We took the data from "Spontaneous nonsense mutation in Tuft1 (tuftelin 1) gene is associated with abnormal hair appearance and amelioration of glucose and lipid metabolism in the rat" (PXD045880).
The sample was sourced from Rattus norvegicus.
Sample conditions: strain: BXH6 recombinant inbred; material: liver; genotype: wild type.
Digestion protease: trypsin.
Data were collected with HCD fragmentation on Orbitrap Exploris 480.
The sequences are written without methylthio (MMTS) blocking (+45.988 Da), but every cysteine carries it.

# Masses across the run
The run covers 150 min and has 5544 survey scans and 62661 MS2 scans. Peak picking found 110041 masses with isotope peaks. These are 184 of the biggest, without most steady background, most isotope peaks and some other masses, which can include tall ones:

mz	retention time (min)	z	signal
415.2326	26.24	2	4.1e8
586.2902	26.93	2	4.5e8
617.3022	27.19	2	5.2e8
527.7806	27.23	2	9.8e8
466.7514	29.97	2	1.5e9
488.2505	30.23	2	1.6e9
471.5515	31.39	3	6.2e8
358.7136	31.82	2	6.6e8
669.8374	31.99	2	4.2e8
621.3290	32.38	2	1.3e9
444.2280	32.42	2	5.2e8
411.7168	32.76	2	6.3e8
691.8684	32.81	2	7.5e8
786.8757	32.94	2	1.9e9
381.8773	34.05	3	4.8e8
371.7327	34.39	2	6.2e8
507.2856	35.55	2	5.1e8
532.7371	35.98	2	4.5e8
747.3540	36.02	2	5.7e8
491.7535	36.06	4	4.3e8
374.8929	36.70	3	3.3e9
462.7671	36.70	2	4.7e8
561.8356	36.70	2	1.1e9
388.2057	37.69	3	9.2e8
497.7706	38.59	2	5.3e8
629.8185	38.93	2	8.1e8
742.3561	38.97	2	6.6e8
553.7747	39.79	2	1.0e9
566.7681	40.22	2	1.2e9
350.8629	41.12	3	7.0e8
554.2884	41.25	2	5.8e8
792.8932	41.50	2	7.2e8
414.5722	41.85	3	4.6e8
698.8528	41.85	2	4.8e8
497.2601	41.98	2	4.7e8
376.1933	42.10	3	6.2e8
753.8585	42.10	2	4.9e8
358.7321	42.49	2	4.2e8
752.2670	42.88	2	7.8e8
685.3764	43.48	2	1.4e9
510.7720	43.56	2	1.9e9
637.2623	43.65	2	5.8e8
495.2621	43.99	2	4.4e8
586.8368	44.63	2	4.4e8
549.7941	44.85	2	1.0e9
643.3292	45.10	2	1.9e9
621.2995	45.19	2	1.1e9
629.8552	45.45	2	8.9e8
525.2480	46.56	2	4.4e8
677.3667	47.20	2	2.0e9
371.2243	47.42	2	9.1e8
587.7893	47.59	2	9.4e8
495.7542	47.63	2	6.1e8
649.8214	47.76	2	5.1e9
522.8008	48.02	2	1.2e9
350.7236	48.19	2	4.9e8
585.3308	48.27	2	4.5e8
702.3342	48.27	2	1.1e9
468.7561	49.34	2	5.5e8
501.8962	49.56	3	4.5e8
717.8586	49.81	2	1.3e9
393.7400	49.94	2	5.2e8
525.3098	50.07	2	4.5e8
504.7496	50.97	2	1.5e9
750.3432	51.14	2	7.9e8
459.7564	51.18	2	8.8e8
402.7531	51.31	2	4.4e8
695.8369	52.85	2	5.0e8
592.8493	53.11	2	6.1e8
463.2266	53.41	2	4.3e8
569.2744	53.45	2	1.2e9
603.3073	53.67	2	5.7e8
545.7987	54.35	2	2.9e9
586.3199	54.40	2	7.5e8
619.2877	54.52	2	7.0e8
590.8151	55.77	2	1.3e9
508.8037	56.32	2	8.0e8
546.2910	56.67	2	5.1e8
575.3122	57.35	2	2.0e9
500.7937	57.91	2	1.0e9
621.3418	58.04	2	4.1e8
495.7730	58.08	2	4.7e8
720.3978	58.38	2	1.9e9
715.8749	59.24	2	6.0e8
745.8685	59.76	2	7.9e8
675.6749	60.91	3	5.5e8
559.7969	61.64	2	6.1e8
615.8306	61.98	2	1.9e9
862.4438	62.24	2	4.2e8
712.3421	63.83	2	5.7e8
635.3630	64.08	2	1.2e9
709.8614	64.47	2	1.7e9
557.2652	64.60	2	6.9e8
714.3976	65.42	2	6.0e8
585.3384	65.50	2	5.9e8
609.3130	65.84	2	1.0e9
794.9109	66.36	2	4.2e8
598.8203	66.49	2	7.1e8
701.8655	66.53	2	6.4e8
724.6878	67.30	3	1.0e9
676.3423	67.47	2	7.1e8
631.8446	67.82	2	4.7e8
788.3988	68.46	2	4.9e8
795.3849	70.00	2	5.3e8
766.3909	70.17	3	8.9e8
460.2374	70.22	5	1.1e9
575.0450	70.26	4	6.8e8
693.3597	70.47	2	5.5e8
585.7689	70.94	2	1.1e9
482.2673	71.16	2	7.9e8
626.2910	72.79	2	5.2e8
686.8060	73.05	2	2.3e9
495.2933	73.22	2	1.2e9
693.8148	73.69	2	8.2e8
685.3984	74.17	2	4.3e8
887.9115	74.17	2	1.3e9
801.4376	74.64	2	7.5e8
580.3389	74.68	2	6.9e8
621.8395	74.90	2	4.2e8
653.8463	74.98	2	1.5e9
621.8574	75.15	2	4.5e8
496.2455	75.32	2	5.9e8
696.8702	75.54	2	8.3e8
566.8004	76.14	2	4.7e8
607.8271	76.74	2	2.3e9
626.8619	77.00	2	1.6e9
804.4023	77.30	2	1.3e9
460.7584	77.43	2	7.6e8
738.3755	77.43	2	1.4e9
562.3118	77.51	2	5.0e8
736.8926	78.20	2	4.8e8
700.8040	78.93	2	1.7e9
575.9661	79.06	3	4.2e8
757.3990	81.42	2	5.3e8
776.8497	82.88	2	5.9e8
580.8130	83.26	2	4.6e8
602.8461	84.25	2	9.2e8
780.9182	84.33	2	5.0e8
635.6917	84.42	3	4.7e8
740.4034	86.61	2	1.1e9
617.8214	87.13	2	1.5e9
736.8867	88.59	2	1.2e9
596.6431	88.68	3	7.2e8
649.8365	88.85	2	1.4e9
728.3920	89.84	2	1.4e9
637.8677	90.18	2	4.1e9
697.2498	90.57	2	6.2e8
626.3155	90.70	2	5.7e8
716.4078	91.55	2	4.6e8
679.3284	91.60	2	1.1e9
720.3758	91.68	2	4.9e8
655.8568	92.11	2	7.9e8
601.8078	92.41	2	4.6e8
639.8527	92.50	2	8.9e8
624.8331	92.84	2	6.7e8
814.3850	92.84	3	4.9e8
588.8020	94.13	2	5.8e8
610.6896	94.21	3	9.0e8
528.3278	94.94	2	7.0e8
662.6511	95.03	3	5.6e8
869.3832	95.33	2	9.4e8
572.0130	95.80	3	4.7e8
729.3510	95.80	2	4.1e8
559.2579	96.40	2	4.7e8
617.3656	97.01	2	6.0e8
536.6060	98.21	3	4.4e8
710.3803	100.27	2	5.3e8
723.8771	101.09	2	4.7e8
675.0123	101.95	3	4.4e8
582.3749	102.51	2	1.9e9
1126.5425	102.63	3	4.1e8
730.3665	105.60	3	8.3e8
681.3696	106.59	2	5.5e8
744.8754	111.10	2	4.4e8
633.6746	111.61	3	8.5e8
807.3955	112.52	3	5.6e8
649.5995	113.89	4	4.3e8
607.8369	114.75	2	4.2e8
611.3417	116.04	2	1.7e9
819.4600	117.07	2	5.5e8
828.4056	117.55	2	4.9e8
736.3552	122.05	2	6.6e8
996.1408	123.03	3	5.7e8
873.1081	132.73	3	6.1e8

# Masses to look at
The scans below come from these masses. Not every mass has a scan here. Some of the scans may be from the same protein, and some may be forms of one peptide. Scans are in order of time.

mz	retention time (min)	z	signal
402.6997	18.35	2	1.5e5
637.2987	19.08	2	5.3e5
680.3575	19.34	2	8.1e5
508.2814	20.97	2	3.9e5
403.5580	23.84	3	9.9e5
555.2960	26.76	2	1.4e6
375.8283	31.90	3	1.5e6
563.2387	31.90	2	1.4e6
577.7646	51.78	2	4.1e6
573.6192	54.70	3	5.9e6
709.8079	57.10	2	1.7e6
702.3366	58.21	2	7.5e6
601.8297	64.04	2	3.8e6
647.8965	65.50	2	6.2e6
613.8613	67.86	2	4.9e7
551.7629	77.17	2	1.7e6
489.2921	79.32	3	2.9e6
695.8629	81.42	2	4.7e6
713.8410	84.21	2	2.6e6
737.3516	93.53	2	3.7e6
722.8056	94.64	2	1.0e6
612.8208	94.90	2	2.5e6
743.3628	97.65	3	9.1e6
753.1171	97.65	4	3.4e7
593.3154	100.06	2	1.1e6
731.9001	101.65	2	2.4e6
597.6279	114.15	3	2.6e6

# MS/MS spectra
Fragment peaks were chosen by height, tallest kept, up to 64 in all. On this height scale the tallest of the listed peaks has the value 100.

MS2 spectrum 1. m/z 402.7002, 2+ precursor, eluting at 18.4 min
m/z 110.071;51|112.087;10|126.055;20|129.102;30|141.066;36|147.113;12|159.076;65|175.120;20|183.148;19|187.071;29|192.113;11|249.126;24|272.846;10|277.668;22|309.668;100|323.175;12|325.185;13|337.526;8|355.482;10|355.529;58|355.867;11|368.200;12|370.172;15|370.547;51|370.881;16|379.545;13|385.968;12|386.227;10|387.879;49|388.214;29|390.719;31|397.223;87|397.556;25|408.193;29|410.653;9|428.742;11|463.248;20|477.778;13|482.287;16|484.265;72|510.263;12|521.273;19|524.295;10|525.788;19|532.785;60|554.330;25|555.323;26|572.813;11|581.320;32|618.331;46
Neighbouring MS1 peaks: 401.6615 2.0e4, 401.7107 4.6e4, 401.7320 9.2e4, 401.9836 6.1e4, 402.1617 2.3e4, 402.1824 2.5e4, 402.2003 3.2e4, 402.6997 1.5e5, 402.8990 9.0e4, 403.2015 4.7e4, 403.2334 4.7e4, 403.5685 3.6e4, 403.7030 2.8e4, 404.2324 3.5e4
Annotated peaks:
m/z 129.102: y(1)-H2O
m/z 147.113: y(1)
m/z 159.076: a(2)
m/z 187.071: b(2)
m/z 277.668: y(5)-CH4SO^2
m/z 309.668: y(5)^2
m/z 325.185: internal PIN
m/z 408.193: y(3)
m/z 521.273: y(4)
m/z 554.330: y(5)-CH4SO
m/z 618.331: y(5)
Proposed peptide: GEPINM(ox)K
P(correct): 60%
From: Cytochrome P450 3A18 (Cyp3a18, Q64581), if the peptide is right

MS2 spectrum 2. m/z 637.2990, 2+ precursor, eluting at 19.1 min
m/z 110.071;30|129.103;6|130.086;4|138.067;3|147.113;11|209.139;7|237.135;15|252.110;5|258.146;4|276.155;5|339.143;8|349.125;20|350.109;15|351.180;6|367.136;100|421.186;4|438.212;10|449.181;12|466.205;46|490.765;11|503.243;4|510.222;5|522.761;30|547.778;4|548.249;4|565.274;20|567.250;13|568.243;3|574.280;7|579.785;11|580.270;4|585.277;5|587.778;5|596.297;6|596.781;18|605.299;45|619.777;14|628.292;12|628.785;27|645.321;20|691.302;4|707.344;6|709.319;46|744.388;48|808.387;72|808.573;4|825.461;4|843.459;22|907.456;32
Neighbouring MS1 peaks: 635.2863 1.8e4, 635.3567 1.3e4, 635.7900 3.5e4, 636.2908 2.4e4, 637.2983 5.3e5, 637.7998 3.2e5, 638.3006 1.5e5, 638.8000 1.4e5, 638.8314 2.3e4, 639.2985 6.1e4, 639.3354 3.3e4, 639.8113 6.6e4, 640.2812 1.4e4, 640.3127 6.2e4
Annotated peaks:
m/z 110.071: H immonium
m/z 129.103: y(1)-H2O
m/z 130.086: y(1)-NH3
m/z 147.113: y(1)
m/z 209.139: internal HV-CO
m/z 237.135: internal HV
m/z 252.110: internal NH
m/z 258.146: y(2)-H2O
m/z 276.155: y(2)
m/z 339.143: a(3)
m/z 349.125: b(3)-H2O
m/z 350.109: b(3)-NH3
m/z 351.180: internal NHV
m/z 367.136: b(3)
m/z 438.212: a(4)
m/z 449.181: b(4)-NH3
m/z 466.205: b(4)
m/z 490.765: y(10)-CH4SO^2
m/z 503.243: y(5)-CH4SO
m/z 510.222: y(4)
m/z 522.761: y(10)^2
m/z 548.249: b(5)-NH3
m/z 565.274: b(5)
m/z 567.250: y(5)
m/z 574.280: y(6)-CH4SO
m/z 579.785: y(11)^2
m/z 605.299: p-CH4SO^2
m/z 628.292: p-H2O^2
m/z 628.785: p-NH3^2
m/z 645.321: y(7)-CH4SO
m/z 691.302: y(7)-H2O
m/z 707.344: b(7)
m/z 709.319: y(7)
m/z 744.388: y(8)-CH4SO
m/z 808.387: y(8)
m/z 843.459: y(9)-CH4SO
m/z 907.456: y(9)
Proposed peptide: DNHVVAAGSM(ox)EK
P(correct): 99%
From: Nicotinate-nucleotide pyrophosphorylase [carboxylating] (Qprt, Q5I0M2)

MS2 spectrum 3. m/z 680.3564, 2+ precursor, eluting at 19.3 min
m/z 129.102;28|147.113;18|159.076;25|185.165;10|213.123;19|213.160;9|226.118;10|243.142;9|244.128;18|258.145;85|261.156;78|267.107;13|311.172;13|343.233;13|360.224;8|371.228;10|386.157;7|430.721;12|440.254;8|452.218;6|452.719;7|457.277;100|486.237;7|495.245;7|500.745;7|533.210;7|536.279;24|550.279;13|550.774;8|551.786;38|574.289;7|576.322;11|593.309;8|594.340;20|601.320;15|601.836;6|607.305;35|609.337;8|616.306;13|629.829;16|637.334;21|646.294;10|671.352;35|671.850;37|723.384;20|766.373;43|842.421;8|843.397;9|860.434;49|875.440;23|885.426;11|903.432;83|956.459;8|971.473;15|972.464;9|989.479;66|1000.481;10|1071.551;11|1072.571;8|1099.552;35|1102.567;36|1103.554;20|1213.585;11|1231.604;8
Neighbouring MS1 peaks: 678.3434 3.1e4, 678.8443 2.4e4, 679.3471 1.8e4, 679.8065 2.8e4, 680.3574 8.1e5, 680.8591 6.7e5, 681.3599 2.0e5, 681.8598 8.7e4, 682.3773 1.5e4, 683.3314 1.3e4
Annotated peaks:
m/z 129.102: y(1)-H2O
m/z 147.113: y(1)
m/z 159.076: b(2)
m/z 185.165: internal VI-CO
m/z 213.160: internal VI
m/z 244.128: y(2)-NH3
m/z 258.145: b(3)
m/z 261.156: y(2)
m/z 267.107: internal EH
m/z 311.172: internal PVN
m/z 343.233: a(4)
m/z 360.224: y(3)
m/z 371.228: b(4)
m/z 430.721: y(7)^2
m/z 440.254: y(4)-NH3
m/z 452.218: b(8)^2
m/z 452.719: b(8)^2+i
m/z 457.277: y(4)
m/z 486.237: y(8)-H2O^2
m/z 495.245: y(8)^2
m/z 500.745: b(9)^2
m/z 533.210: internal EHEH
m/z 550.279: b(10)^2
m/z 551.786: y(9)^2
m/z 594.340: y(5)
m/z 601.320: y(10)^2
m/z 607.305: b(11)^2
m/z 609.337: a(6)
m/z 629.829: y(11)^2
m/z 637.334: b(6)
m/z 671.352: p-H2O^2
m/z 671.850: p-H2O^2+i
m/z 723.384: y(6)
m/z 766.373: b(7)
m/z 842.421: y(7)-H2O
m/z 860.434: y(7)
m/z 875.440: a(8)
m/z 885.426: b(8)-H2O
m/z 903.432: b(8)
m/z 971.473: y(8)-H2O
m/z 972.464: y(8)-NH3
m/z 989.479: y(8)
m/z 1000.481: b(9)
m/z 1071.551: a(10)
m/z 1099.552: b(10)
m/z 1102.567: y(9)
m/z 1213.585: b(11)
Proposed peptide: TGVIEHEHPVNK
P(correct): 99%
From: Disabled homolog 2 (Dab2, O88797)

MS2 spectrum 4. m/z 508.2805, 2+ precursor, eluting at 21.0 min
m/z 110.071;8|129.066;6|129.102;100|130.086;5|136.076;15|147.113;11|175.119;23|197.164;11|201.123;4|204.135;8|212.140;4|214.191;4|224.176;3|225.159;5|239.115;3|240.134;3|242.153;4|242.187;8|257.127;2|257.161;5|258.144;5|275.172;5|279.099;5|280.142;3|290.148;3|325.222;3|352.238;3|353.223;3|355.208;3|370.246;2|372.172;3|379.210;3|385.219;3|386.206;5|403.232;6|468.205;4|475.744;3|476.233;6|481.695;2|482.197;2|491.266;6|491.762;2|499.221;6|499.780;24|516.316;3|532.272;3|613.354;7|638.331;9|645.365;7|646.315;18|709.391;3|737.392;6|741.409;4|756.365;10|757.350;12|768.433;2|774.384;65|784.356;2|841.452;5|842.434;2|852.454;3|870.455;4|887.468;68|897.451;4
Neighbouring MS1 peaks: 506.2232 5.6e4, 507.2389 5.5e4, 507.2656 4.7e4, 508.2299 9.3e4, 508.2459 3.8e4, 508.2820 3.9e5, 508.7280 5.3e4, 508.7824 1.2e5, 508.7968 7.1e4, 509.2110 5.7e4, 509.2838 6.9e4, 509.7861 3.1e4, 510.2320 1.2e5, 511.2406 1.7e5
Annotated peaks:
m/z 175.119: y(1)
m/z 214.191: a(2)
m/z 224.176: b(2)-H2O
m/z 225.159: b(2)-NH3
m/z 242.153: internal LQ
m/z 242.187: b(2)
m/z 290.148: y(2)
m/z 352.238: b(3)-H2O
m/z 353.223: b(3)-NH3
m/z 370.246: b(3)
m/z 385.219: y(3)-H2O
m/z 386.206: y(3)-NH3
m/z 403.232: y(3)
m/z 532.272: y(4)
m/z 646.315: y(5)
m/z 709.391: b(6)-NH3
m/z 756.365: y(6)-H2O
m/z 757.350: y(6)-NH3
m/z 774.384: y(6)
m/z 841.452: b(7)
m/z 887.468: y(7)
Proposed peptide: KLQNEIDR
P(correct): 99%
From: Cytochrome P450 3A18 (Cyp3a18, Q64581)

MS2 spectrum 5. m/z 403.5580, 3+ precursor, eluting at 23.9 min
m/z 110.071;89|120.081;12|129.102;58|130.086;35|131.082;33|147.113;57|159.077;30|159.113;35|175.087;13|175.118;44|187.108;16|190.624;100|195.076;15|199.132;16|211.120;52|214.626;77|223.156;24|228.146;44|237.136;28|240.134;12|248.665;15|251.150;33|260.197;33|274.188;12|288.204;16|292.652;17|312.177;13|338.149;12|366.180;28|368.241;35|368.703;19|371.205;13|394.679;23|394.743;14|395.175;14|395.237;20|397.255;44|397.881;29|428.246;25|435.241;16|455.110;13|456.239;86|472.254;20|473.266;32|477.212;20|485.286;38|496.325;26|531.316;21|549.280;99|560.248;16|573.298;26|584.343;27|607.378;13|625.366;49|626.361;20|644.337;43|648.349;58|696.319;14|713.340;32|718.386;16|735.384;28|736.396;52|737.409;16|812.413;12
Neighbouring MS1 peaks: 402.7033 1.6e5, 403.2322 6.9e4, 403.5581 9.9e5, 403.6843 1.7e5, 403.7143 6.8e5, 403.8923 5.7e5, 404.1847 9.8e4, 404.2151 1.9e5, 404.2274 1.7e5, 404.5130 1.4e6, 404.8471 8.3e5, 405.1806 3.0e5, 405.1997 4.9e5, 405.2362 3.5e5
Annotated peaks:
m/z 110.071: H immonium
m/z 129.102: y(1)-H2O
m/z 130.086: y(1)-NH3
m/z 147.113: y(1)
m/z 199.132: y(3)^2
m/z 211.120: b(2)-NH3
m/z 228.146: b(2)
m/z 248.665: y(4)^2
m/z 260.197: y(2)
m/z 292.652: b(5)^2
m/z 366.180: internal EVH
m/z 368.703: y(6)-NH3^2
m/z 397.255: y(3)
m/z 397.881: p-NH3^3
m/z 428.246: a(4)
m/z 456.239: b(4)
m/z 496.325: y(4)
m/z 625.366: y(5)
m/z 696.319: b(6)-NH3
m/z 713.340: b(6)
m/z 736.396: y(6)-NH3
m/z 812.413: b(7)
Proposed peptide: ARPMQEVHIK
P(correct): 99%
From: C3H1-type domain-containing protein (Zc3h11a, A0ABK0LL44)
Likely also present: TM(ox)GCLATTHSK (3+), giving y(3) 371.205, b(4) 455.110, y(4) 472.254, y(5) 573.298, y(6) 644.337

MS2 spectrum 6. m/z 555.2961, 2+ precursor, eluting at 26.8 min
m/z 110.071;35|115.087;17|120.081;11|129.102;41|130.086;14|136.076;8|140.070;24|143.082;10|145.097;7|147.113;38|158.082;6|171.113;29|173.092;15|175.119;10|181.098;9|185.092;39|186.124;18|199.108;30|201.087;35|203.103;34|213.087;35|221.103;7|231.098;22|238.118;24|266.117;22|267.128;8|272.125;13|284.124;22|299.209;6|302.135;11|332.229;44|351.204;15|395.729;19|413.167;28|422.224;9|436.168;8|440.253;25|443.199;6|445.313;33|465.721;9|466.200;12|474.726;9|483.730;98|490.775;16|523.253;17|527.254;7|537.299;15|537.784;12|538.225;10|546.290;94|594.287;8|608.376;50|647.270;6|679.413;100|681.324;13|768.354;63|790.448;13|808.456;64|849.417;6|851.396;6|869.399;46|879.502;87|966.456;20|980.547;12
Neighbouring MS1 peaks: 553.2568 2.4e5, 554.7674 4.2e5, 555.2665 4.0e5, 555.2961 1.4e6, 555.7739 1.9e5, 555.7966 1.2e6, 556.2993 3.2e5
Annotated peaks:
m/z 129.102: y(1)-H2O
m/z 130.086: y(1)-NH3
m/z 136.076: Y immonium
m/z 145.097: internal TA-CO
m/z 147.113: y(1)
m/z 171.113: internal LG
m/z 173.092: internal TA
m/z 186.124: internal GK
m/z 201.087: internal AE
m/z 203.103: a(2)
m/z 213.087: b(2)-H2O
m/z 231.098: b(2)
m/z 272.125: internal AEA
m/z 284.124: b(3)-H2O
m/z 299.209: internal LGK
m/z 302.135: b(3)
m/z 332.229: y(3)
m/z 395.729: y(7)-H2O^2
m/z 413.167: b(4)-H2O
m/z 440.253: y(8)^2
m/z 445.313: y(4)
m/z 490.775: y(9)^2
m/z 546.290: p-H2O^2
m/z 608.376: y(5)
m/z 647.270: b(6)-H2O
m/z 679.413: y(6)
m/z 790.448: y(7)-H2O
m/z 808.456: y(7)
m/z 879.502: y(8)
m/z 980.547: y(9)
Proposed peptide: ETAEAYLGKK
P(correct): 99%
From: Endoplasmic reticulum chaperone BiP (Hspa5, P06761)

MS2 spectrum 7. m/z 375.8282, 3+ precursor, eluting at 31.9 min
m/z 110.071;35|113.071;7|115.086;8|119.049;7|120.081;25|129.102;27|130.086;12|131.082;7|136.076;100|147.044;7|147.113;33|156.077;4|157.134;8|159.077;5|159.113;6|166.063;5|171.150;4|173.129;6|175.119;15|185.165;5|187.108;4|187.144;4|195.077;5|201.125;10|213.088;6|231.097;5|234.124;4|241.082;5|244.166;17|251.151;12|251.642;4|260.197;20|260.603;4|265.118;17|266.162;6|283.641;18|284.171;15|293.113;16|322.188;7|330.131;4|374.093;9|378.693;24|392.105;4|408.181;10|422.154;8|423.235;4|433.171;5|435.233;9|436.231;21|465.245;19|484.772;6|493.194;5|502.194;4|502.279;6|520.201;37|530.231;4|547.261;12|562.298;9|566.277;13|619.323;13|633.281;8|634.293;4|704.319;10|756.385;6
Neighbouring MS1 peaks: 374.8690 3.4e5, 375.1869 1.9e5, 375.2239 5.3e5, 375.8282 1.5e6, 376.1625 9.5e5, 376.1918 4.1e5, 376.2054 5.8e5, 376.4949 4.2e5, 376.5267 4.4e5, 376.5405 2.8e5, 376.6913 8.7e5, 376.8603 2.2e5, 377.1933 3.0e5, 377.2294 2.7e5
Annotated peaks:
m/z 110.071: H immonium
m/z 129.102: y(1)-H2O
m/z 130.086: y(1)-NH3
m/z 136.076: Y immonium
m/z 147.113: y(1)
m/z 173.129: internal IS-CO
m/z 201.125: internal IS
m/z 260.603: y(4)^2
m/z 265.118: a(2)
m/z 266.162: y(2)-H2O
m/z 284.171: y(2)
m/z 293.113: b(2)
m/z 330.131: internal EEA
m/z 374.093: internal SCH
m/z 408.181: y(7)-H2O^2
m/z 422.154: b(3)
m/z 433.171: y(3)
m/z 493.194: b(4)
m/z 502.194: y(4)-H2O
m/z 520.201: y(4)
m/z 633.281: y(5)
m/z 704.319: y(6)
Proposed peptide: YEEAISCHK
P(correct): 99%
From: Nuclear receptor-binding factor 2 (Nrbf2, Q9QYK3)

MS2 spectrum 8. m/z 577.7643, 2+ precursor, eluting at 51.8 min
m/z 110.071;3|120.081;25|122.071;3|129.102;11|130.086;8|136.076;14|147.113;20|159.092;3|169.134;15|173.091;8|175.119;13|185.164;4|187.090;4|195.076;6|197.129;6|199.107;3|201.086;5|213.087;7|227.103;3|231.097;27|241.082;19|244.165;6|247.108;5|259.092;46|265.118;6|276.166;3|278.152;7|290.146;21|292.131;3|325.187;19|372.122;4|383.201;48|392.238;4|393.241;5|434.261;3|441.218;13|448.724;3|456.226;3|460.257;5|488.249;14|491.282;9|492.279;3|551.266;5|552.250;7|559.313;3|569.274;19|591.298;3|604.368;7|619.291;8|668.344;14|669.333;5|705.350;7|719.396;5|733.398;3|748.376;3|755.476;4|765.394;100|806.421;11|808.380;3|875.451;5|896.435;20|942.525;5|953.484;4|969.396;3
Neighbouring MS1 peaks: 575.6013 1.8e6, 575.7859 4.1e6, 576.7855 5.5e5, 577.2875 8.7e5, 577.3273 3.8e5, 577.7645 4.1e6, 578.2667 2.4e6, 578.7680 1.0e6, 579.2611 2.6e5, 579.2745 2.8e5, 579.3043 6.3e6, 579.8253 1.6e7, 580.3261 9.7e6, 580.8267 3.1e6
Annotated peaks:
m/z 129.102: y(1)-H2O
m/z 130.086: y(1)-NH3
m/z 136.076: Y immonium
m/z 147.113: y(1)
m/z 169.134: internal PV-CO
m/z 197.129: internal PV
m/z 231.097: a(2)
m/z 241.082: b(2)-H2O
m/z 259.092: b(2)
m/z 278.152: y(2)
m/z 292.131: internal QY
m/z 325.187: internal PVQ
m/z 372.122: b(3)-H2O
m/z 383.201: y(6)^2
m/z 441.218: y(3)
m/z 448.724: y(7)^2
m/z 456.226: internal MPVQ
m/z 488.249: internal PVQY
m/z 551.266: y(4)-H2O
m/z 552.250: y(4)-NH3
m/z 569.274: y(4)
m/z 619.291: internal PVQYM
m/z 668.344: y(5)
m/z 748.376: y(6)-NH3
m/z 765.394: y(6)
m/z 896.435: y(7)
Proposed peptide: EEMPVQYMK
P(correct): 99%
From: Beta-hexosaminidase subunit alpha (Hexa, Q641X3)

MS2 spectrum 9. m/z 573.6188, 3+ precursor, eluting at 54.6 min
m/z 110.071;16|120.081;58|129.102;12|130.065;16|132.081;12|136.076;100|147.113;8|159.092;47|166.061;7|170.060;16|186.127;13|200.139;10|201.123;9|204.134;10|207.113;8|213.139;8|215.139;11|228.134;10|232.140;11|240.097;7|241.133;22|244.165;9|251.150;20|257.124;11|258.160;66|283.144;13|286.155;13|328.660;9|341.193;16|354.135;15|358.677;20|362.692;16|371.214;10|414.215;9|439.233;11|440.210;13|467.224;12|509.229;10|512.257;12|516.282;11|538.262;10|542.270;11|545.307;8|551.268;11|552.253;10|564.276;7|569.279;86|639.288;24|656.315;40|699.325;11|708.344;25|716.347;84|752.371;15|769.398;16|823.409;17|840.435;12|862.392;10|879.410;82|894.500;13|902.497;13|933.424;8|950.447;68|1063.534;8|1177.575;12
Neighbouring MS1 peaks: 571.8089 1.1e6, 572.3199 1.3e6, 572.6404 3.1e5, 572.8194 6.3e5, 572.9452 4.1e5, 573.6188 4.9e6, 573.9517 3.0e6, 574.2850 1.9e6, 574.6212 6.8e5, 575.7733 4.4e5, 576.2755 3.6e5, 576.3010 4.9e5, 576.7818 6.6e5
Annotated peaks:
m/z 110.071: H immonium
m/z 120.081: F immonium
m/z 129.102: y(1)-H2O
m/z 136.076: Y immonium
m/z 147.113: y(1)
m/z 159.092: W immonium
m/z 200.139: internal VQ-CO
m/z 204.134: y(2)
m/z 228.134: internal VQ
m/z 257.124: internal QQ
m/z 258.160: a(2)
m/z 286.155: b(2)
m/z 341.193: y(3)
m/z 358.677: y(7)^2
m/z 414.215: b(3)
m/z 440.210: y(8)^2
m/z 512.257: y(5)
m/z 542.270: b(4)
m/z 552.253: y(6)-NH3
m/z 569.279: y(6)
m/z 639.288: b(5)-NH3
m/z 656.315: b(5)
m/z 699.325: y(7)-NH3
m/z 716.347: y(7)
m/z 752.371: b(6)-NH3
m/z 769.398: b(6)
m/z 823.409: b(7)-NH3
m/z 840.435: b(7)
m/z 862.392: y(8)-NH3
m/z 879.410: y(8)
m/z 933.424: y(9)-NH3
m/z 950.447: y(9)
m/z 1063.534: y(10)
m/z 1177.575: y(11)
Proposed peptide: WVQQNIAYFGGNHGK
P(correct): 99%
From: Pyrethroid hydrolase Ces2a (Ces2a, Q8K3R0)

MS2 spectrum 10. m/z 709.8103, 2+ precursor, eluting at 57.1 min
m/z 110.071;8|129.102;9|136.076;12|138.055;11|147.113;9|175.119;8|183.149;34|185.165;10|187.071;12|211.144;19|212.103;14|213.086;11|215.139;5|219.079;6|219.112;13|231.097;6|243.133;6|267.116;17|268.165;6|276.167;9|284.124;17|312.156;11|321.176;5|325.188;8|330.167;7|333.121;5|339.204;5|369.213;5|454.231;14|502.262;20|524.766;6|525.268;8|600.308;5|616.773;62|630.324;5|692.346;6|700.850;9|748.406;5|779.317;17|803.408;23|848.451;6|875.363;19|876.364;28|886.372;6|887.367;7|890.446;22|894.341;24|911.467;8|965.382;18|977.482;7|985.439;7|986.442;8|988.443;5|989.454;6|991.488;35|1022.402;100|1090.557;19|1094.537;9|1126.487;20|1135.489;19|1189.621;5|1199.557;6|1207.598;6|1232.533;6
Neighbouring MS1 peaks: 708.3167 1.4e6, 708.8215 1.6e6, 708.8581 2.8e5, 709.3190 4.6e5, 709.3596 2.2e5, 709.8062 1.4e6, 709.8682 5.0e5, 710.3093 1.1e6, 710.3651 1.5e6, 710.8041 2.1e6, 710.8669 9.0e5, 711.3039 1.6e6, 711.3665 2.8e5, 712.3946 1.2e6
Annotated peaks:
m/z 175.119: y(1)
m/z 187.071: b(2)
m/z 268.165: internal PLG
m/z 276.167: y(2)
m/z 284.124: b(3)
m/z 339.204: internal PLGA
m/z 454.231: b(5)
m/z 502.262: y(4)
m/z 525.268: b(6)
m/z 616.773: y(11)^2
m/z 630.324: y(5)
m/z 779.317: y(6)
m/z 894.341: y(7)
m/z 965.382: y(8)
m/z 1022.402: y(9)
m/z 1135.489: y(10)
m/z 1232.533: y(11)
Proposed peptide: ADPLGADCQPETR
P(correct): 99%
From: Heparan-alpha-glucosaminide N-acetyltransferase (Hgsnat, A0A8I5ZT54)

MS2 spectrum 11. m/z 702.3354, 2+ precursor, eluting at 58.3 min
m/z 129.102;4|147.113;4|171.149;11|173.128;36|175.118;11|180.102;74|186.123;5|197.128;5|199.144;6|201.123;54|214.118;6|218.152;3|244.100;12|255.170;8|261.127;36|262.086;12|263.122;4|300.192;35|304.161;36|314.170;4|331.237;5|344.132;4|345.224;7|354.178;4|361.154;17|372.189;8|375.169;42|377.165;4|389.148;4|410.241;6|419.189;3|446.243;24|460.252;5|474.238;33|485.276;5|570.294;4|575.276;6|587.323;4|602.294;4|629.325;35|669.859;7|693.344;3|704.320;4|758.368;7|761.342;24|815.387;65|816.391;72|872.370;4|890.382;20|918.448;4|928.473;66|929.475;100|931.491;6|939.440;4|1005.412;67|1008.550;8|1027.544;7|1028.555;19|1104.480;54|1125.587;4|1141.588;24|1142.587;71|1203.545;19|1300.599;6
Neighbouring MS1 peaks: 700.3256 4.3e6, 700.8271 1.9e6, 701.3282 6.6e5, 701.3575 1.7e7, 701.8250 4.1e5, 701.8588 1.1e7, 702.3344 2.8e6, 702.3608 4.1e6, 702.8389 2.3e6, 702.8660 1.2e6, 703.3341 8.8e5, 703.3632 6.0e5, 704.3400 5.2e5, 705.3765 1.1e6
Annotated peaks:
m/z 173.128: a(2)
m/z 175.118: y(1)
m/z 201.123: b(2)
m/z 300.192: b(3)
m/z 314.170: internal VVD
m/z 345.224: y(3)
m/z 460.252: y(4)
m/z 575.276: y(5)
m/z 704.320: y(6)
m/z 761.342: y(7)
m/z 872.370: y(8)-H2O
m/z 890.382: y(8)
m/z 1005.412: y(9)
m/z 1104.480: y(10)
m/z 1203.545: y(11)
Proposed peptide: SLVVDEGEDDLGR
P(correct): 99%
From: Copper chaperone for superoxide dismutase (Ccs, Q9JK72)
Likely also present: IM(ox)NVIGEPIDER (2+), giving b(2) 261.127, y(2) 304.161, b(3) 375.169, y(3) 419.189, b(4) 474.238, b(5) 587.323, y(5) 629.325, y(6) 758.368, y(7) 815.387, y(8) 928.473, y(9) 1027.544, y(10) 1141.588

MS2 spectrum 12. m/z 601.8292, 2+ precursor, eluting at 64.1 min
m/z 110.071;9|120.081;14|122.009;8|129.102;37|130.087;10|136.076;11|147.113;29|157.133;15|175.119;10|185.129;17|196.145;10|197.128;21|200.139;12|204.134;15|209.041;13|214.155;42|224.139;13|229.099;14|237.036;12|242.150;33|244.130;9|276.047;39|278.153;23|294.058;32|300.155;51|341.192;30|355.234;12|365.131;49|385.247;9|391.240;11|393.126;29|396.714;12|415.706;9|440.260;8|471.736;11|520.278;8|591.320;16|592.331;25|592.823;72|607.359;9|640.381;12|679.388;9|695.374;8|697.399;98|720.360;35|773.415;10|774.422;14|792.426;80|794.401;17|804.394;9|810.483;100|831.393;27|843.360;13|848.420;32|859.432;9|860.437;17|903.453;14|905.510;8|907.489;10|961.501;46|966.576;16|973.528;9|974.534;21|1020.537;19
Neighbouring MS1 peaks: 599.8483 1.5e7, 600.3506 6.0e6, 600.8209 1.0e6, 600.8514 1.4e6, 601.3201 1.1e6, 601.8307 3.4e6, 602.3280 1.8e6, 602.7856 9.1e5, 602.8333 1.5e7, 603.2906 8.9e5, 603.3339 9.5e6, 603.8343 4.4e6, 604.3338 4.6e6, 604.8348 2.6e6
Annotated peaks:
m/z 129.102: y(1)-H2O
m/z 130.087: y(1)-NH3
m/z 147.113: y(1)
m/z 214.155: a(2)
m/z 224.139: b(2)-H2O
m/z 242.150: b(2)
m/z 278.153: y(2)
m/z 355.234: b(3)
m/z 391.240: y(3)
m/z 415.706: y(7)-H2O^2
m/z 520.278: y(4)
m/z 591.320: y(5)
m/z 592.823: p-H2O^2
m/z 720.360: y(6)
m/z 794.401: b(7)-H2O
m/z 831.393: y(7)-NH3
m/z 848.420: y(7)
m/z 907.489: b(8)-H2O
m/z 961.501: y(8)
Proposed peptide: QLLQEAEIMK
P(correct): 99%
From: Melanoma inhibitory activity protein 2 (Mia2, A0A8I5ZSK4)

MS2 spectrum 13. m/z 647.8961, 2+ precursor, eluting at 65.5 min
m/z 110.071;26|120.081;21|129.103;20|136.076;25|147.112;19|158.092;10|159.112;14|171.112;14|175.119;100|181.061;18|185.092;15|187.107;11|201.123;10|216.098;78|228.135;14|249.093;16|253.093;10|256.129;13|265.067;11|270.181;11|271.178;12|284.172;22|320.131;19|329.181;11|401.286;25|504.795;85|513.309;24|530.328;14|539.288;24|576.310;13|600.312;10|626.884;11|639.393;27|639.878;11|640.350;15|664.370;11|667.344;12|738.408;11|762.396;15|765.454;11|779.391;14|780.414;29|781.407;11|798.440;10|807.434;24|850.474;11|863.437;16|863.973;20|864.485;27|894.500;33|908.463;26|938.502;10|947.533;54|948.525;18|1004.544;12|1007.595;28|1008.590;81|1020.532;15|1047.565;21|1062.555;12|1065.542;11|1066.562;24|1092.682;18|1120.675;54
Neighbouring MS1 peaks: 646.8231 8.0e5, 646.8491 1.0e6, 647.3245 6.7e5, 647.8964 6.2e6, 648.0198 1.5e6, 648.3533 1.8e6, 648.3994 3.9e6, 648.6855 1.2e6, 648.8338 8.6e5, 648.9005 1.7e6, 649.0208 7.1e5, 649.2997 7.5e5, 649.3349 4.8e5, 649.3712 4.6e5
Annotated peaks:
m/z 158.092: y(1)-NH3
m/z 171.112: b(2)
m/z 175.119: y(1)
m/z 270.181: b(3)
m/z 271.178: y(2)-NH3
m/z 401.286: y(3)
m/z 504.795: y(8)-NH3^2
m/z 513.309: y(8)^2
m/z 530.328: y(4)
m/z 738.408: internal PIREEL
m/z 765.454: b(7)
m/z 798.440: y(6)-NH3
m/z 894.500: b(8)
m/z 1007.595: b(9)
m/z 1008.590: y(8)-NH3
m/z 1092.682: a(10)
m/z 1120.675: b(10)
Proposed peptide: LGVPIREELLR
P(correct): 99%
From: Na(+)/H(+) exchange regulatory cofactor NHE-RF1 (Nherf1, Q9JJ19)

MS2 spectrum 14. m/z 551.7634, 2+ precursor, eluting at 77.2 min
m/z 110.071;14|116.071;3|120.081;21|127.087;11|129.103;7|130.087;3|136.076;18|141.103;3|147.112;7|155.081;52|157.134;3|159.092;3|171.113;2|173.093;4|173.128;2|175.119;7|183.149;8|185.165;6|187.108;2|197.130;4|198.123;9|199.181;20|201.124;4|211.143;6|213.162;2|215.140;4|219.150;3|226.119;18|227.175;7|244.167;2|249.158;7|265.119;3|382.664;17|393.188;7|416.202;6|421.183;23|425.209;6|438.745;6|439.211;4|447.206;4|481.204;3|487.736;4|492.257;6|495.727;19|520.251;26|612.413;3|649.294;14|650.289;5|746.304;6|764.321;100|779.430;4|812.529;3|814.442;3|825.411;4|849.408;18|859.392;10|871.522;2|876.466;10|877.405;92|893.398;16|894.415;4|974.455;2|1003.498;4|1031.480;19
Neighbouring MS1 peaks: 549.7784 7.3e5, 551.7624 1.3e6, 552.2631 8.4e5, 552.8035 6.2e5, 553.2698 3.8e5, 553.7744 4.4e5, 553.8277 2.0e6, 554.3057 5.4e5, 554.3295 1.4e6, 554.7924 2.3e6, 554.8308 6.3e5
Annotated peaks:
m/z 129.103: y(1)-H2O
m/z 130.087: y(1)-NH3
m/z 147.112: y(1)
m/z 159.092: W immonium
m/z 187.108: y(2)-NH3
m/z 198.123: a(2)
m/z 226.119: b(2)
m/z 439.211: y(8)^2
m/z 487.736: y(9)^2
m/z 859.392: y(8)-H2O
m/z 877.405: y(8)
m/z 974.455: y(9)
Proposed peptide: QPNQGWTSGK
P(correct): 25%
From: Trinucleotide repeat containing adaptor 6B (Tnrc6b, A0A0G2K6R0), if the peptide is right

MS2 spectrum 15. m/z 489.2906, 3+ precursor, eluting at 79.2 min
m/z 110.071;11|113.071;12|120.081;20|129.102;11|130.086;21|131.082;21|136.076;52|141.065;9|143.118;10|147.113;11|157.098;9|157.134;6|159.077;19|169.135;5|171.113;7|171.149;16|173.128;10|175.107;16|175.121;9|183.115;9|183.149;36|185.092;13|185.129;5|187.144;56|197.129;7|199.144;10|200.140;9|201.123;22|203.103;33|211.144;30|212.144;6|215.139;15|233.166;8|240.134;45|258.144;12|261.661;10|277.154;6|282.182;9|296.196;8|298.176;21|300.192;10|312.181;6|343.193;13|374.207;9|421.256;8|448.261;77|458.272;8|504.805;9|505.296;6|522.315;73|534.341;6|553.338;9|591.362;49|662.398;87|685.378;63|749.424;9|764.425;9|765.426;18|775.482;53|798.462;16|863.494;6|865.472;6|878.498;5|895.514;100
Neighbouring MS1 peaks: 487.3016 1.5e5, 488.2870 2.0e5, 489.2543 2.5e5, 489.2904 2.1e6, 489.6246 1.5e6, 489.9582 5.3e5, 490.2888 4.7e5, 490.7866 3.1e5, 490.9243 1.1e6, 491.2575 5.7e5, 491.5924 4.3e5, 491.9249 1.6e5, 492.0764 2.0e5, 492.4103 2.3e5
Annotated peaks:
m/z 110.071: H immonium
m/z 131.082: a(2)
m/z 136.076: Y immonium
m/z 141.065: b(2)-H2O
m/z 159.077: b(2)
m/z 171.149: internal VV-CO
m/z 173.128: internal TV-CO
m/z 175.121: y(1)
m/z 183.115: internal TV-H2O
m/z 183.149: internal IP-CO
m/z 187.144: internal TI-CO
m/z 197.129: internal TI-H2O
m/z 199.144: internal VV
m/z 201.123: internal TV
m/z 211.144: internal IP
m/z 215.139: internal TI
m/z 240.134: b(3)-H2O
m/z 258.144: b(3)
m/z 261.661: y(4)^2
m/z 277.154: internal IY
m/z 282.182: internal TVV-H2O
m/z 300.192: internal TVV
m/z 312.181: y(2)
m/z 343.193: y(5)^2
m/z 374.207: internal PIY
m/z 448.261: y(7)^2
m/z 504.805: y(8)^2
m/z 522.315: y(4)
m/z 553.338: b(6)-H2O
m/z 685.378: y(5)
m/z 798.462: y(6)
m/z 895.514: y(7)
Proposed peptide: GTVVTIPIYPLHR
P(correct): 99%
From: Cytochrome P450 3A18 (Cyp3a18, Q64581)

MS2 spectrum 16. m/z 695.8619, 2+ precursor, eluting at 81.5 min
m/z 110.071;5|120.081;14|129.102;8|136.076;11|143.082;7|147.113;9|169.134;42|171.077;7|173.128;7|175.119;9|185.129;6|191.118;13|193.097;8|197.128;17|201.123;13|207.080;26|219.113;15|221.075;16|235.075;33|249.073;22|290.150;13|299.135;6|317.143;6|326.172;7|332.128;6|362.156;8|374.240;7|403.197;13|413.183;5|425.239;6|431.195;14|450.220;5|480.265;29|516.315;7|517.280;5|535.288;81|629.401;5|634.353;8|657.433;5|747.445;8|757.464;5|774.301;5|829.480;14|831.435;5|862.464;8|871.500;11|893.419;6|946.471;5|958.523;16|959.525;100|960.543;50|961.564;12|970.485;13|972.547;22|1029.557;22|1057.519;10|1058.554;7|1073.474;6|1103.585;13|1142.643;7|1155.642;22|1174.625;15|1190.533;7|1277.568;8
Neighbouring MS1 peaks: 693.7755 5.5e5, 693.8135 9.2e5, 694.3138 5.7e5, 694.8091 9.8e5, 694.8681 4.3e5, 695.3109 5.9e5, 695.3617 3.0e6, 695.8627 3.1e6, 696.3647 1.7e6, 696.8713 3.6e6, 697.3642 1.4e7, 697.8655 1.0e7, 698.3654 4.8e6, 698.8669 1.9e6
Annotated peaks:
m/z 129.102: y(1)-H2O
m/z 147.113: y(1)
m/z 249.073: b(2)
m/z 362.156: b(3)
m/z 374.240: y(3)
m/z 657.433: y(6)
m/z 829.480: y(8)
m/z 958.523: y(9)
m/z 1029.557: y(10)
m/z 1142.643: y(11)
Proposed peptide: CVIAEGDLGIVQK
P(correct): 90%
From: 3'(2'),5'-bisphosphate nucleotidase 1 (Bpnt1, Q9Z1N4)
Likely also present: M(ox)SPVPDLVPGSFK (2+), giving b(2) 235.075, b(3) 332.128, b(4) 431.195, y(5) 535.288, y(6) 634.353, y(7) 747.445, y(8) 862.464, y(9) 959.525, y(11) 1155.642

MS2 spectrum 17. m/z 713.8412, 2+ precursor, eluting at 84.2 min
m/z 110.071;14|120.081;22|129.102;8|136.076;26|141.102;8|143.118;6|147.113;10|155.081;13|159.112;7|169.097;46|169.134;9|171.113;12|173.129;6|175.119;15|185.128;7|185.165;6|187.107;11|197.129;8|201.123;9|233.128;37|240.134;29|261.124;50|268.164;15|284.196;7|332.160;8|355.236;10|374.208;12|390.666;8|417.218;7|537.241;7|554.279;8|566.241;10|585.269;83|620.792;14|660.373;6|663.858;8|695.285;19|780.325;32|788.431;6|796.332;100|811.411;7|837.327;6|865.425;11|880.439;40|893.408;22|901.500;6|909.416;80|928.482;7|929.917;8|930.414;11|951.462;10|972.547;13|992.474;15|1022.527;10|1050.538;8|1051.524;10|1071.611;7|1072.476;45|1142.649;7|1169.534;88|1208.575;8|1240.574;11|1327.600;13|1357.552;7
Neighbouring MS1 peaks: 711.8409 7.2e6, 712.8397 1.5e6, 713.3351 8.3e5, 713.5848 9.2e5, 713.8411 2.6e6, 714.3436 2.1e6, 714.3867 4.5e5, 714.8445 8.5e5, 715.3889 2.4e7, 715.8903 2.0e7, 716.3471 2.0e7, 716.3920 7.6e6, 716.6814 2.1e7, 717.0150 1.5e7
Annotated peaks:
m/z 136.076: Y immonium
m/z 159.112: a(2)
m/z 169.097: b(2)-H2O
m/z 175.119: y(1)
m/z 187.107: b(2)
m/z 233.128: internal PY-CO
m/z 240.134: b(3)-H2O
m/z 261.124: internal PY
m/z 332.160: internal APY
m/z 374.208: internal PYI
m/z 566.241: y(4)
m/z 585.269: y(9)^2
m/z 620.792: y(10)^2
m/z 695.285: y(5)
m/z 796.332: y(6)
m/z 909.416: y(7)
m/z 1072.476: y(8)
m/z 1169.534: y(9)
m/z 1240.574: y(10)
m/z 1327.600: y(11)
Proposed peptide: VSAPYITEECLR
P(correct): 99%
From: Ubiquitin-protein ligase E3C (Ube3c, D3ZHB7)

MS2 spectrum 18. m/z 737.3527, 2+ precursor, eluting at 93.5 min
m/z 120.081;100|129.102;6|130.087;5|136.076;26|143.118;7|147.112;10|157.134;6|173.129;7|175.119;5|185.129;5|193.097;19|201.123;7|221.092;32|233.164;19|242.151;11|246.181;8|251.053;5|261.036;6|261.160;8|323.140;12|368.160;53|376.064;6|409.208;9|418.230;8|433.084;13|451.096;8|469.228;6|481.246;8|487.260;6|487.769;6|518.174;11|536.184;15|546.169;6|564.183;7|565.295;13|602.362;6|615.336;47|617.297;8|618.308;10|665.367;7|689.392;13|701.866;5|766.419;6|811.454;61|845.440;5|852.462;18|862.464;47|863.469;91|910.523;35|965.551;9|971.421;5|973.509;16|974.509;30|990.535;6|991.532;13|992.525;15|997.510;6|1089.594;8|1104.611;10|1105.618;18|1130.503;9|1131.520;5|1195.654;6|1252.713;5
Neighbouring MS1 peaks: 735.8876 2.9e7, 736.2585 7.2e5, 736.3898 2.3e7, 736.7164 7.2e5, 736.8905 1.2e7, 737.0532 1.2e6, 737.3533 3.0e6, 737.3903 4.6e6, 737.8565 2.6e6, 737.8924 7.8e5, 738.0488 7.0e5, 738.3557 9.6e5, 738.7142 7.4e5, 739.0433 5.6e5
Annotated peaks:
m/z 129.102: y(1)-H2O
m/z 130.087: y(1)-NH3
m/z 147.112: y(1)
m/z 251.053: a(2)
m/z 261.036: b(2)-H2O
m/z 376.064: b(3)-H2O
m/z 433.084: b(4)-H2O
m/z 451.096: b(4)
m/z 469.228: internal PLEE
m/z 536.184: a(5)
m/z 546.169: b(5)-H2O
m/z 564.183: b(5)
m/z 615.336: y(5)
m/z 811.454: y(7)
m/z 910.523: y(8)
m/z 1195.654: y(11)
Proposed peptide: ECDGIVPVPLEEK
P(correct): 99%
From: Small ribosomal subunit protein bS6m (Mrps6, F1M6D0)
Likely also present: GYFIQPTVFGDVK (2+), giving b(2) 221.092, y(2) 246.181, b(3) 368.160, y(4) 418.230, b(4) 481.246, y(5) 565.295, y(8) 862.464

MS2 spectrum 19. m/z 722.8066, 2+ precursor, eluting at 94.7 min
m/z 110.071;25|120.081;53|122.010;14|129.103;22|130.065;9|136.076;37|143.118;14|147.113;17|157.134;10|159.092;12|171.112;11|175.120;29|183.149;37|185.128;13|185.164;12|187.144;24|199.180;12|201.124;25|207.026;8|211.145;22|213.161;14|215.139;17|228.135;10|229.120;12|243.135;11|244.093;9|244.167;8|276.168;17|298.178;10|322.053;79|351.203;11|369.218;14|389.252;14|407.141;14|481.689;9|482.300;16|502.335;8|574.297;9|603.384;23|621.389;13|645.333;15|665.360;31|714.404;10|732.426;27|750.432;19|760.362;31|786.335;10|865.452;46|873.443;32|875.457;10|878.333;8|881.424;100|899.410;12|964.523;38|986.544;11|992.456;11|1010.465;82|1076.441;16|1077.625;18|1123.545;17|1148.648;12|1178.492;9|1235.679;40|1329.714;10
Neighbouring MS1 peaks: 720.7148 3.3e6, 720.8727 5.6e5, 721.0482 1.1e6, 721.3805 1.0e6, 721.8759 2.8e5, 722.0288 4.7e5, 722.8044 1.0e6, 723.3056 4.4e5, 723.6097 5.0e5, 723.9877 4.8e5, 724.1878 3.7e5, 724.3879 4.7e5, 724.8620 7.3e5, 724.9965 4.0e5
Annotated peaks:
m/z 122.010: a(1)
m/z 175.120: y(1)
m/z 207.026: b(2)
m/z 276.168: y(2)
m/z 322.053: b(3)
m/z 389.252: y(3)
m/z 502.335: y(4)
m/z 603.384: y(5)
m/z 732.426: y(6)
m/z 881.424: y(7)
m/z 992.456: y(8)-H2O
m/z 1010.465: y(8)
m/z 1123.545: y(9)
Proposed peptide: CGDLECETLITR
P(correct): 99%
From: Melanoma inhibitory activity protein 2 (Mia2, A0A8I5ZSK4)

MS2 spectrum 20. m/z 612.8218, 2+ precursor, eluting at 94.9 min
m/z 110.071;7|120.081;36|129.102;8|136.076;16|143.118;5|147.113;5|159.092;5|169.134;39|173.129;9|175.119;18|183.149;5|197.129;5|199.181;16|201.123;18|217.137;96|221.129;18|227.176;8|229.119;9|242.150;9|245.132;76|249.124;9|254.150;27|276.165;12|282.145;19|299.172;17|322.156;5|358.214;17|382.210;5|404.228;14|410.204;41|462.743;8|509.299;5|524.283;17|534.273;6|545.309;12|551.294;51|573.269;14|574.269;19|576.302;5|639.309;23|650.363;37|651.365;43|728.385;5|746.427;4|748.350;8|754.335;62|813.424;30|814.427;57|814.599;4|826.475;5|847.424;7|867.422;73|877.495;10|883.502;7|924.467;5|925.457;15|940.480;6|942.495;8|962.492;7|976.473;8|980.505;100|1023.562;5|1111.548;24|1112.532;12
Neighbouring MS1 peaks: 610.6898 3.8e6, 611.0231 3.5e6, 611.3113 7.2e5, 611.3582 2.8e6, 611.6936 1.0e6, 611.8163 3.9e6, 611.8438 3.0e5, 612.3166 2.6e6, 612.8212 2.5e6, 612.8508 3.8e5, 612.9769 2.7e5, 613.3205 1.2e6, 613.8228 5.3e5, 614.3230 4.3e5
Annotated peaks:
m/z 120.081: F immonium
m/z 175.119: y(1)
m/z 199.181: internal LL-CO
m/z 201.123: internal LD-CO
m/z 217.137: a(2)
m/z 221.129: internal FT-CO
m/z 227.176: internal LL
m/z 229.119: internal LD
m/z 245.132: b(2)
m/z 249.124: internal FT
m/z 276.165: y(2)
m/z 358.214: b(3)
m/z 524.283: y(4)
m/z 639.309: y(5)
m/z 754.335: y(6)
m/z 867.422: y(7)
m/z 962.492: y(8)-H2O
m/z 980.505: y(8)
m/z 1111.548: y(9)
Proposed peptide: IMLLDDFTTR
P(correct): 99%
From: Syntaxin binding protein 3 (Stxbp3, Q99PV2)

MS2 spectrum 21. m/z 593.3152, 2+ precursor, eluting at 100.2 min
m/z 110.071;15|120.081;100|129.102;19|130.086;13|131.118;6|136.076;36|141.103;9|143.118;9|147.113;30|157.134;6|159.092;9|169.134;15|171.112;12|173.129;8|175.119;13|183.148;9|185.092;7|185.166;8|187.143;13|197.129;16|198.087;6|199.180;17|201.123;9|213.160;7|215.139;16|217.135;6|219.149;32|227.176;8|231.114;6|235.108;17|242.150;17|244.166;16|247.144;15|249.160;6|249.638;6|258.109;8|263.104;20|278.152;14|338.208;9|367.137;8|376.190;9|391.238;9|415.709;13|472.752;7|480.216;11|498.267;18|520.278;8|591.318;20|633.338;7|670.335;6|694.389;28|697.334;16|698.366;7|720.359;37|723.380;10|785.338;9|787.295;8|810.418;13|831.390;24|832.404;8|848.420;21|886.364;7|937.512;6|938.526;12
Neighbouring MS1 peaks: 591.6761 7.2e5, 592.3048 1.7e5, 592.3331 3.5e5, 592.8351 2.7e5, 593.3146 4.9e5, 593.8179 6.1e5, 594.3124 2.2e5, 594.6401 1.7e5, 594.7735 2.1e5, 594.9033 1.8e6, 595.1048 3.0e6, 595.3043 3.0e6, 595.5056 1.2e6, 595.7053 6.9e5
Relative to scan 12, this peptide measures about 17.03 Da lighter. The peaks in common include scan 12's y(1), y(2), y(3), y(4), y(5), y(6) and y(7). Moved by the same mass: that scan's b(3) to 338.208.
Annotated peaks:
m/z 129.102: y(1)-H2O
m/z 130.086: y(1)-NH3
m/z 147.113: y(1)
m/z 197.129: a(2)
m/z 278.152: y(2)
m/z 338.208: b(3)
m/z 391.238: y(3)
m/z 415.709: y(7)-H2O^2
m/z 520.278: y(4)
m/z 591.318: y(5)
m/z 720.359: y(6)
m/z 831.390: y(7)-NH3
m/z 848.420: y(7)
Proposed peptide: (pyro)-QLLQEAEIMK
P(correct): 99%
From: Melanoma inhibitory activity protein 2 (Mia2, A0A8I5ZSK4)

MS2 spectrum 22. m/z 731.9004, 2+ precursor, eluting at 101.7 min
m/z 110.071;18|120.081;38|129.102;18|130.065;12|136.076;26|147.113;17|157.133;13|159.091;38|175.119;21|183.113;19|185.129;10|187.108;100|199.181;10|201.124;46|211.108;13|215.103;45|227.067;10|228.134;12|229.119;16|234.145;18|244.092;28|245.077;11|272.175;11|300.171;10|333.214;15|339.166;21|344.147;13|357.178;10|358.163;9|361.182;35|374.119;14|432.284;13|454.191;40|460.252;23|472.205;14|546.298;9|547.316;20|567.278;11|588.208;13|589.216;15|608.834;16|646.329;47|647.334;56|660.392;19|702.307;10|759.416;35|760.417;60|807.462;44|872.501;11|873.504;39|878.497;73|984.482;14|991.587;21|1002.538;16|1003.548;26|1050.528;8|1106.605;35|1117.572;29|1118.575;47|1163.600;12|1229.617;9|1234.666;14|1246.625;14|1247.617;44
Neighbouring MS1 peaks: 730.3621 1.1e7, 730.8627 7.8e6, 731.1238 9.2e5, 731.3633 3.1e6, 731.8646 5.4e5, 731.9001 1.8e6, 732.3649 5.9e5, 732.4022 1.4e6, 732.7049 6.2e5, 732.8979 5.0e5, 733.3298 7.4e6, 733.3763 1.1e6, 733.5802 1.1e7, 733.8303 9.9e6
Annotated peaks:
m/z 120.081: F immonium
m/z 129.102: y(1)-H2O
m/z 147.113: y(1)
m/z 201.124: a(2)
m/z 211.108: b(2)-H2O
m/z 229.119: b(2)
m/z 234.145: y(2)
m/z 333.214: y(3)
m/z 339.166: b(3)-H2O
m/z 357.178: b(3)
m/z 432.284: y(4)
m/z 454.191: b(4)-H2O
m/z 472.205: b(4)
m/z 547.316: y(5)
m/z 567.278: b(5)-H2O
m/z 608.834: y(11)-H2O^2
m/z 660.392: y(6)
m/z 807.462: y(7)
m/z 878.497: y(8)
m/z 991.587: y(9)
m/z 1106.605: y(10)
m/z 1234.666: y(11)
Proposed peptide: EVQDLAFLDVVSK
P(correct): 90%
From: Rap1 GTPase-GDP dissociation stimulator 1 (Rap1gds1, A0A0G2K1D2)

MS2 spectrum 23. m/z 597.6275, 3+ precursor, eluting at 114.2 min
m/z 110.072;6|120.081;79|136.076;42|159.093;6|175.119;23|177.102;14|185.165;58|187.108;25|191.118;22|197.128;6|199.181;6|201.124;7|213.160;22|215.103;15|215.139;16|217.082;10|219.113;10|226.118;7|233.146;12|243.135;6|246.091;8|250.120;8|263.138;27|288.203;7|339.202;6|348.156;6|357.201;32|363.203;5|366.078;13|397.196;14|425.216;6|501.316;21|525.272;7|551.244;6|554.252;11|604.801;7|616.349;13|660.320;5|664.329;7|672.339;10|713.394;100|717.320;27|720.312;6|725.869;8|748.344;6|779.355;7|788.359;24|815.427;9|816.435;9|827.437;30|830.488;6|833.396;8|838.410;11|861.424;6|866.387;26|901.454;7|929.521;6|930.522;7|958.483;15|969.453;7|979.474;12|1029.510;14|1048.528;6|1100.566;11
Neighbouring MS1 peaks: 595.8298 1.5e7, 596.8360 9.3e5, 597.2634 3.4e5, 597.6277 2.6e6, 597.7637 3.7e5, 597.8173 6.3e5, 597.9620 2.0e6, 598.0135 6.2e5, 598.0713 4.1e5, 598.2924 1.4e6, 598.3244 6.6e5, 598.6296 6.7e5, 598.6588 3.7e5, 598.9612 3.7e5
Annotated peaks:
m/z 175.119: y(1)
m/z 185.165: a(2)
m/z 213.160: b(2)
m/z 288.203: y(2)
m/z 357.201: y(6)^2
m/z 366.078: internal TDC
m/z 501.316: y(4)
m/z 616.349: y(5)
m/z 713.394: y(6)
m/z 827.437: y(7)
m/z 833.396: b(8)
m/z 958.483: y(8)
m/z 1029.510: y(9)
Proposed peptide: LVTDCIAAMNPDNVLR
P(correct): 99%
From: 3'(2'),5'-bisphosphate nucleotidase 1 (Bpnt1, Q9Z1N4)

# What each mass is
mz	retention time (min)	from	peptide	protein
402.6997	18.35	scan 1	GEPINM(ox)K (uncertain)	Cyp3a18, if the peptide is right
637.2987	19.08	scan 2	DNHVVAAGSM(ox)EK	Qprt
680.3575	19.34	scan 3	TGVIEHEHPVNK	Dab2
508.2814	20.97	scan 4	KLQNEIDR	Cyp3a18
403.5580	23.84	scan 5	ARPMQEVHIK	Zc3h11a
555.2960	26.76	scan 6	ETAEAYLGKK	Hspa5
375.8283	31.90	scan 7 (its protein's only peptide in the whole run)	YEEAISCHK	Nrbf2 (rests on one peptide)
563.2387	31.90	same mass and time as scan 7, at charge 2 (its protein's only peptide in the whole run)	YEEAISCHK	Nrbf2 (rests on one peptide)
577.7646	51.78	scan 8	EEMPVQYMK	Hexa
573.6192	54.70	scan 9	WVQQNIAYFGGNHGK	Ces2a
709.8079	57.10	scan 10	ADPLGADCQPETR	Hgsnat
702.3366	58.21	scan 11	SLVVDEGEDDLGR	Ccs
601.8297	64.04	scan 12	QLLQEAEIMK	Mia2
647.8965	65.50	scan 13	LGVPIREELLR	Nherf1
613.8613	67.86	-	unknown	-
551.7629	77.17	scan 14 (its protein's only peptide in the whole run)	QPNQGWTSGK (only a guess)	Tnrc6b, if the peptide is right (rests on one peptide)
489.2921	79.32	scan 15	GTVVTIPIYPLHR	Cyp3a18
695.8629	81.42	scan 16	CVIAEGDLGIVQK	Bpnt1
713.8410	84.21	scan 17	VSAPYITEECLR	Ube3c
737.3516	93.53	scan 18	ECDGIVPVPLEEK	Mrps6
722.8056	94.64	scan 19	CGDLECETLITR	Mia2
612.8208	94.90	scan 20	IMLLDDFTTR	Stxbp3
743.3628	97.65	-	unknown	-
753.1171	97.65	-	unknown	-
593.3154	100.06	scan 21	(pyro)-QLLQEAEIMK	Mia2
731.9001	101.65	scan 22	EVQDLAFLDVVSK	Rap1gds1
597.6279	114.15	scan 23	LVTDCIAAMNPDNVLR	Bpnt1

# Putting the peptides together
- Scans 4 and 15: 2 peptides of Cytochrome P450 3A18 (Cyp3a18, Q64581). These scans cover residues 330-337 and 391-403 of its 497 residues. Scan 1 may belong here too.
- Scans 12, 19 and 21: 2 peptides of Melanoma inhibitory activity protein 2 (Mia2, A0A8I5ZSK4). These scans cover residues 32-43 and 828-837 of its 1405 residues.
- Scans 16 and 23: 2 peptides of 3'(2'),5'-bisphosphate nucleotidase 1 (Bpnt1, Q9Z1N4). These scans cover residues 28-40 and 202-217 of its 308 residues.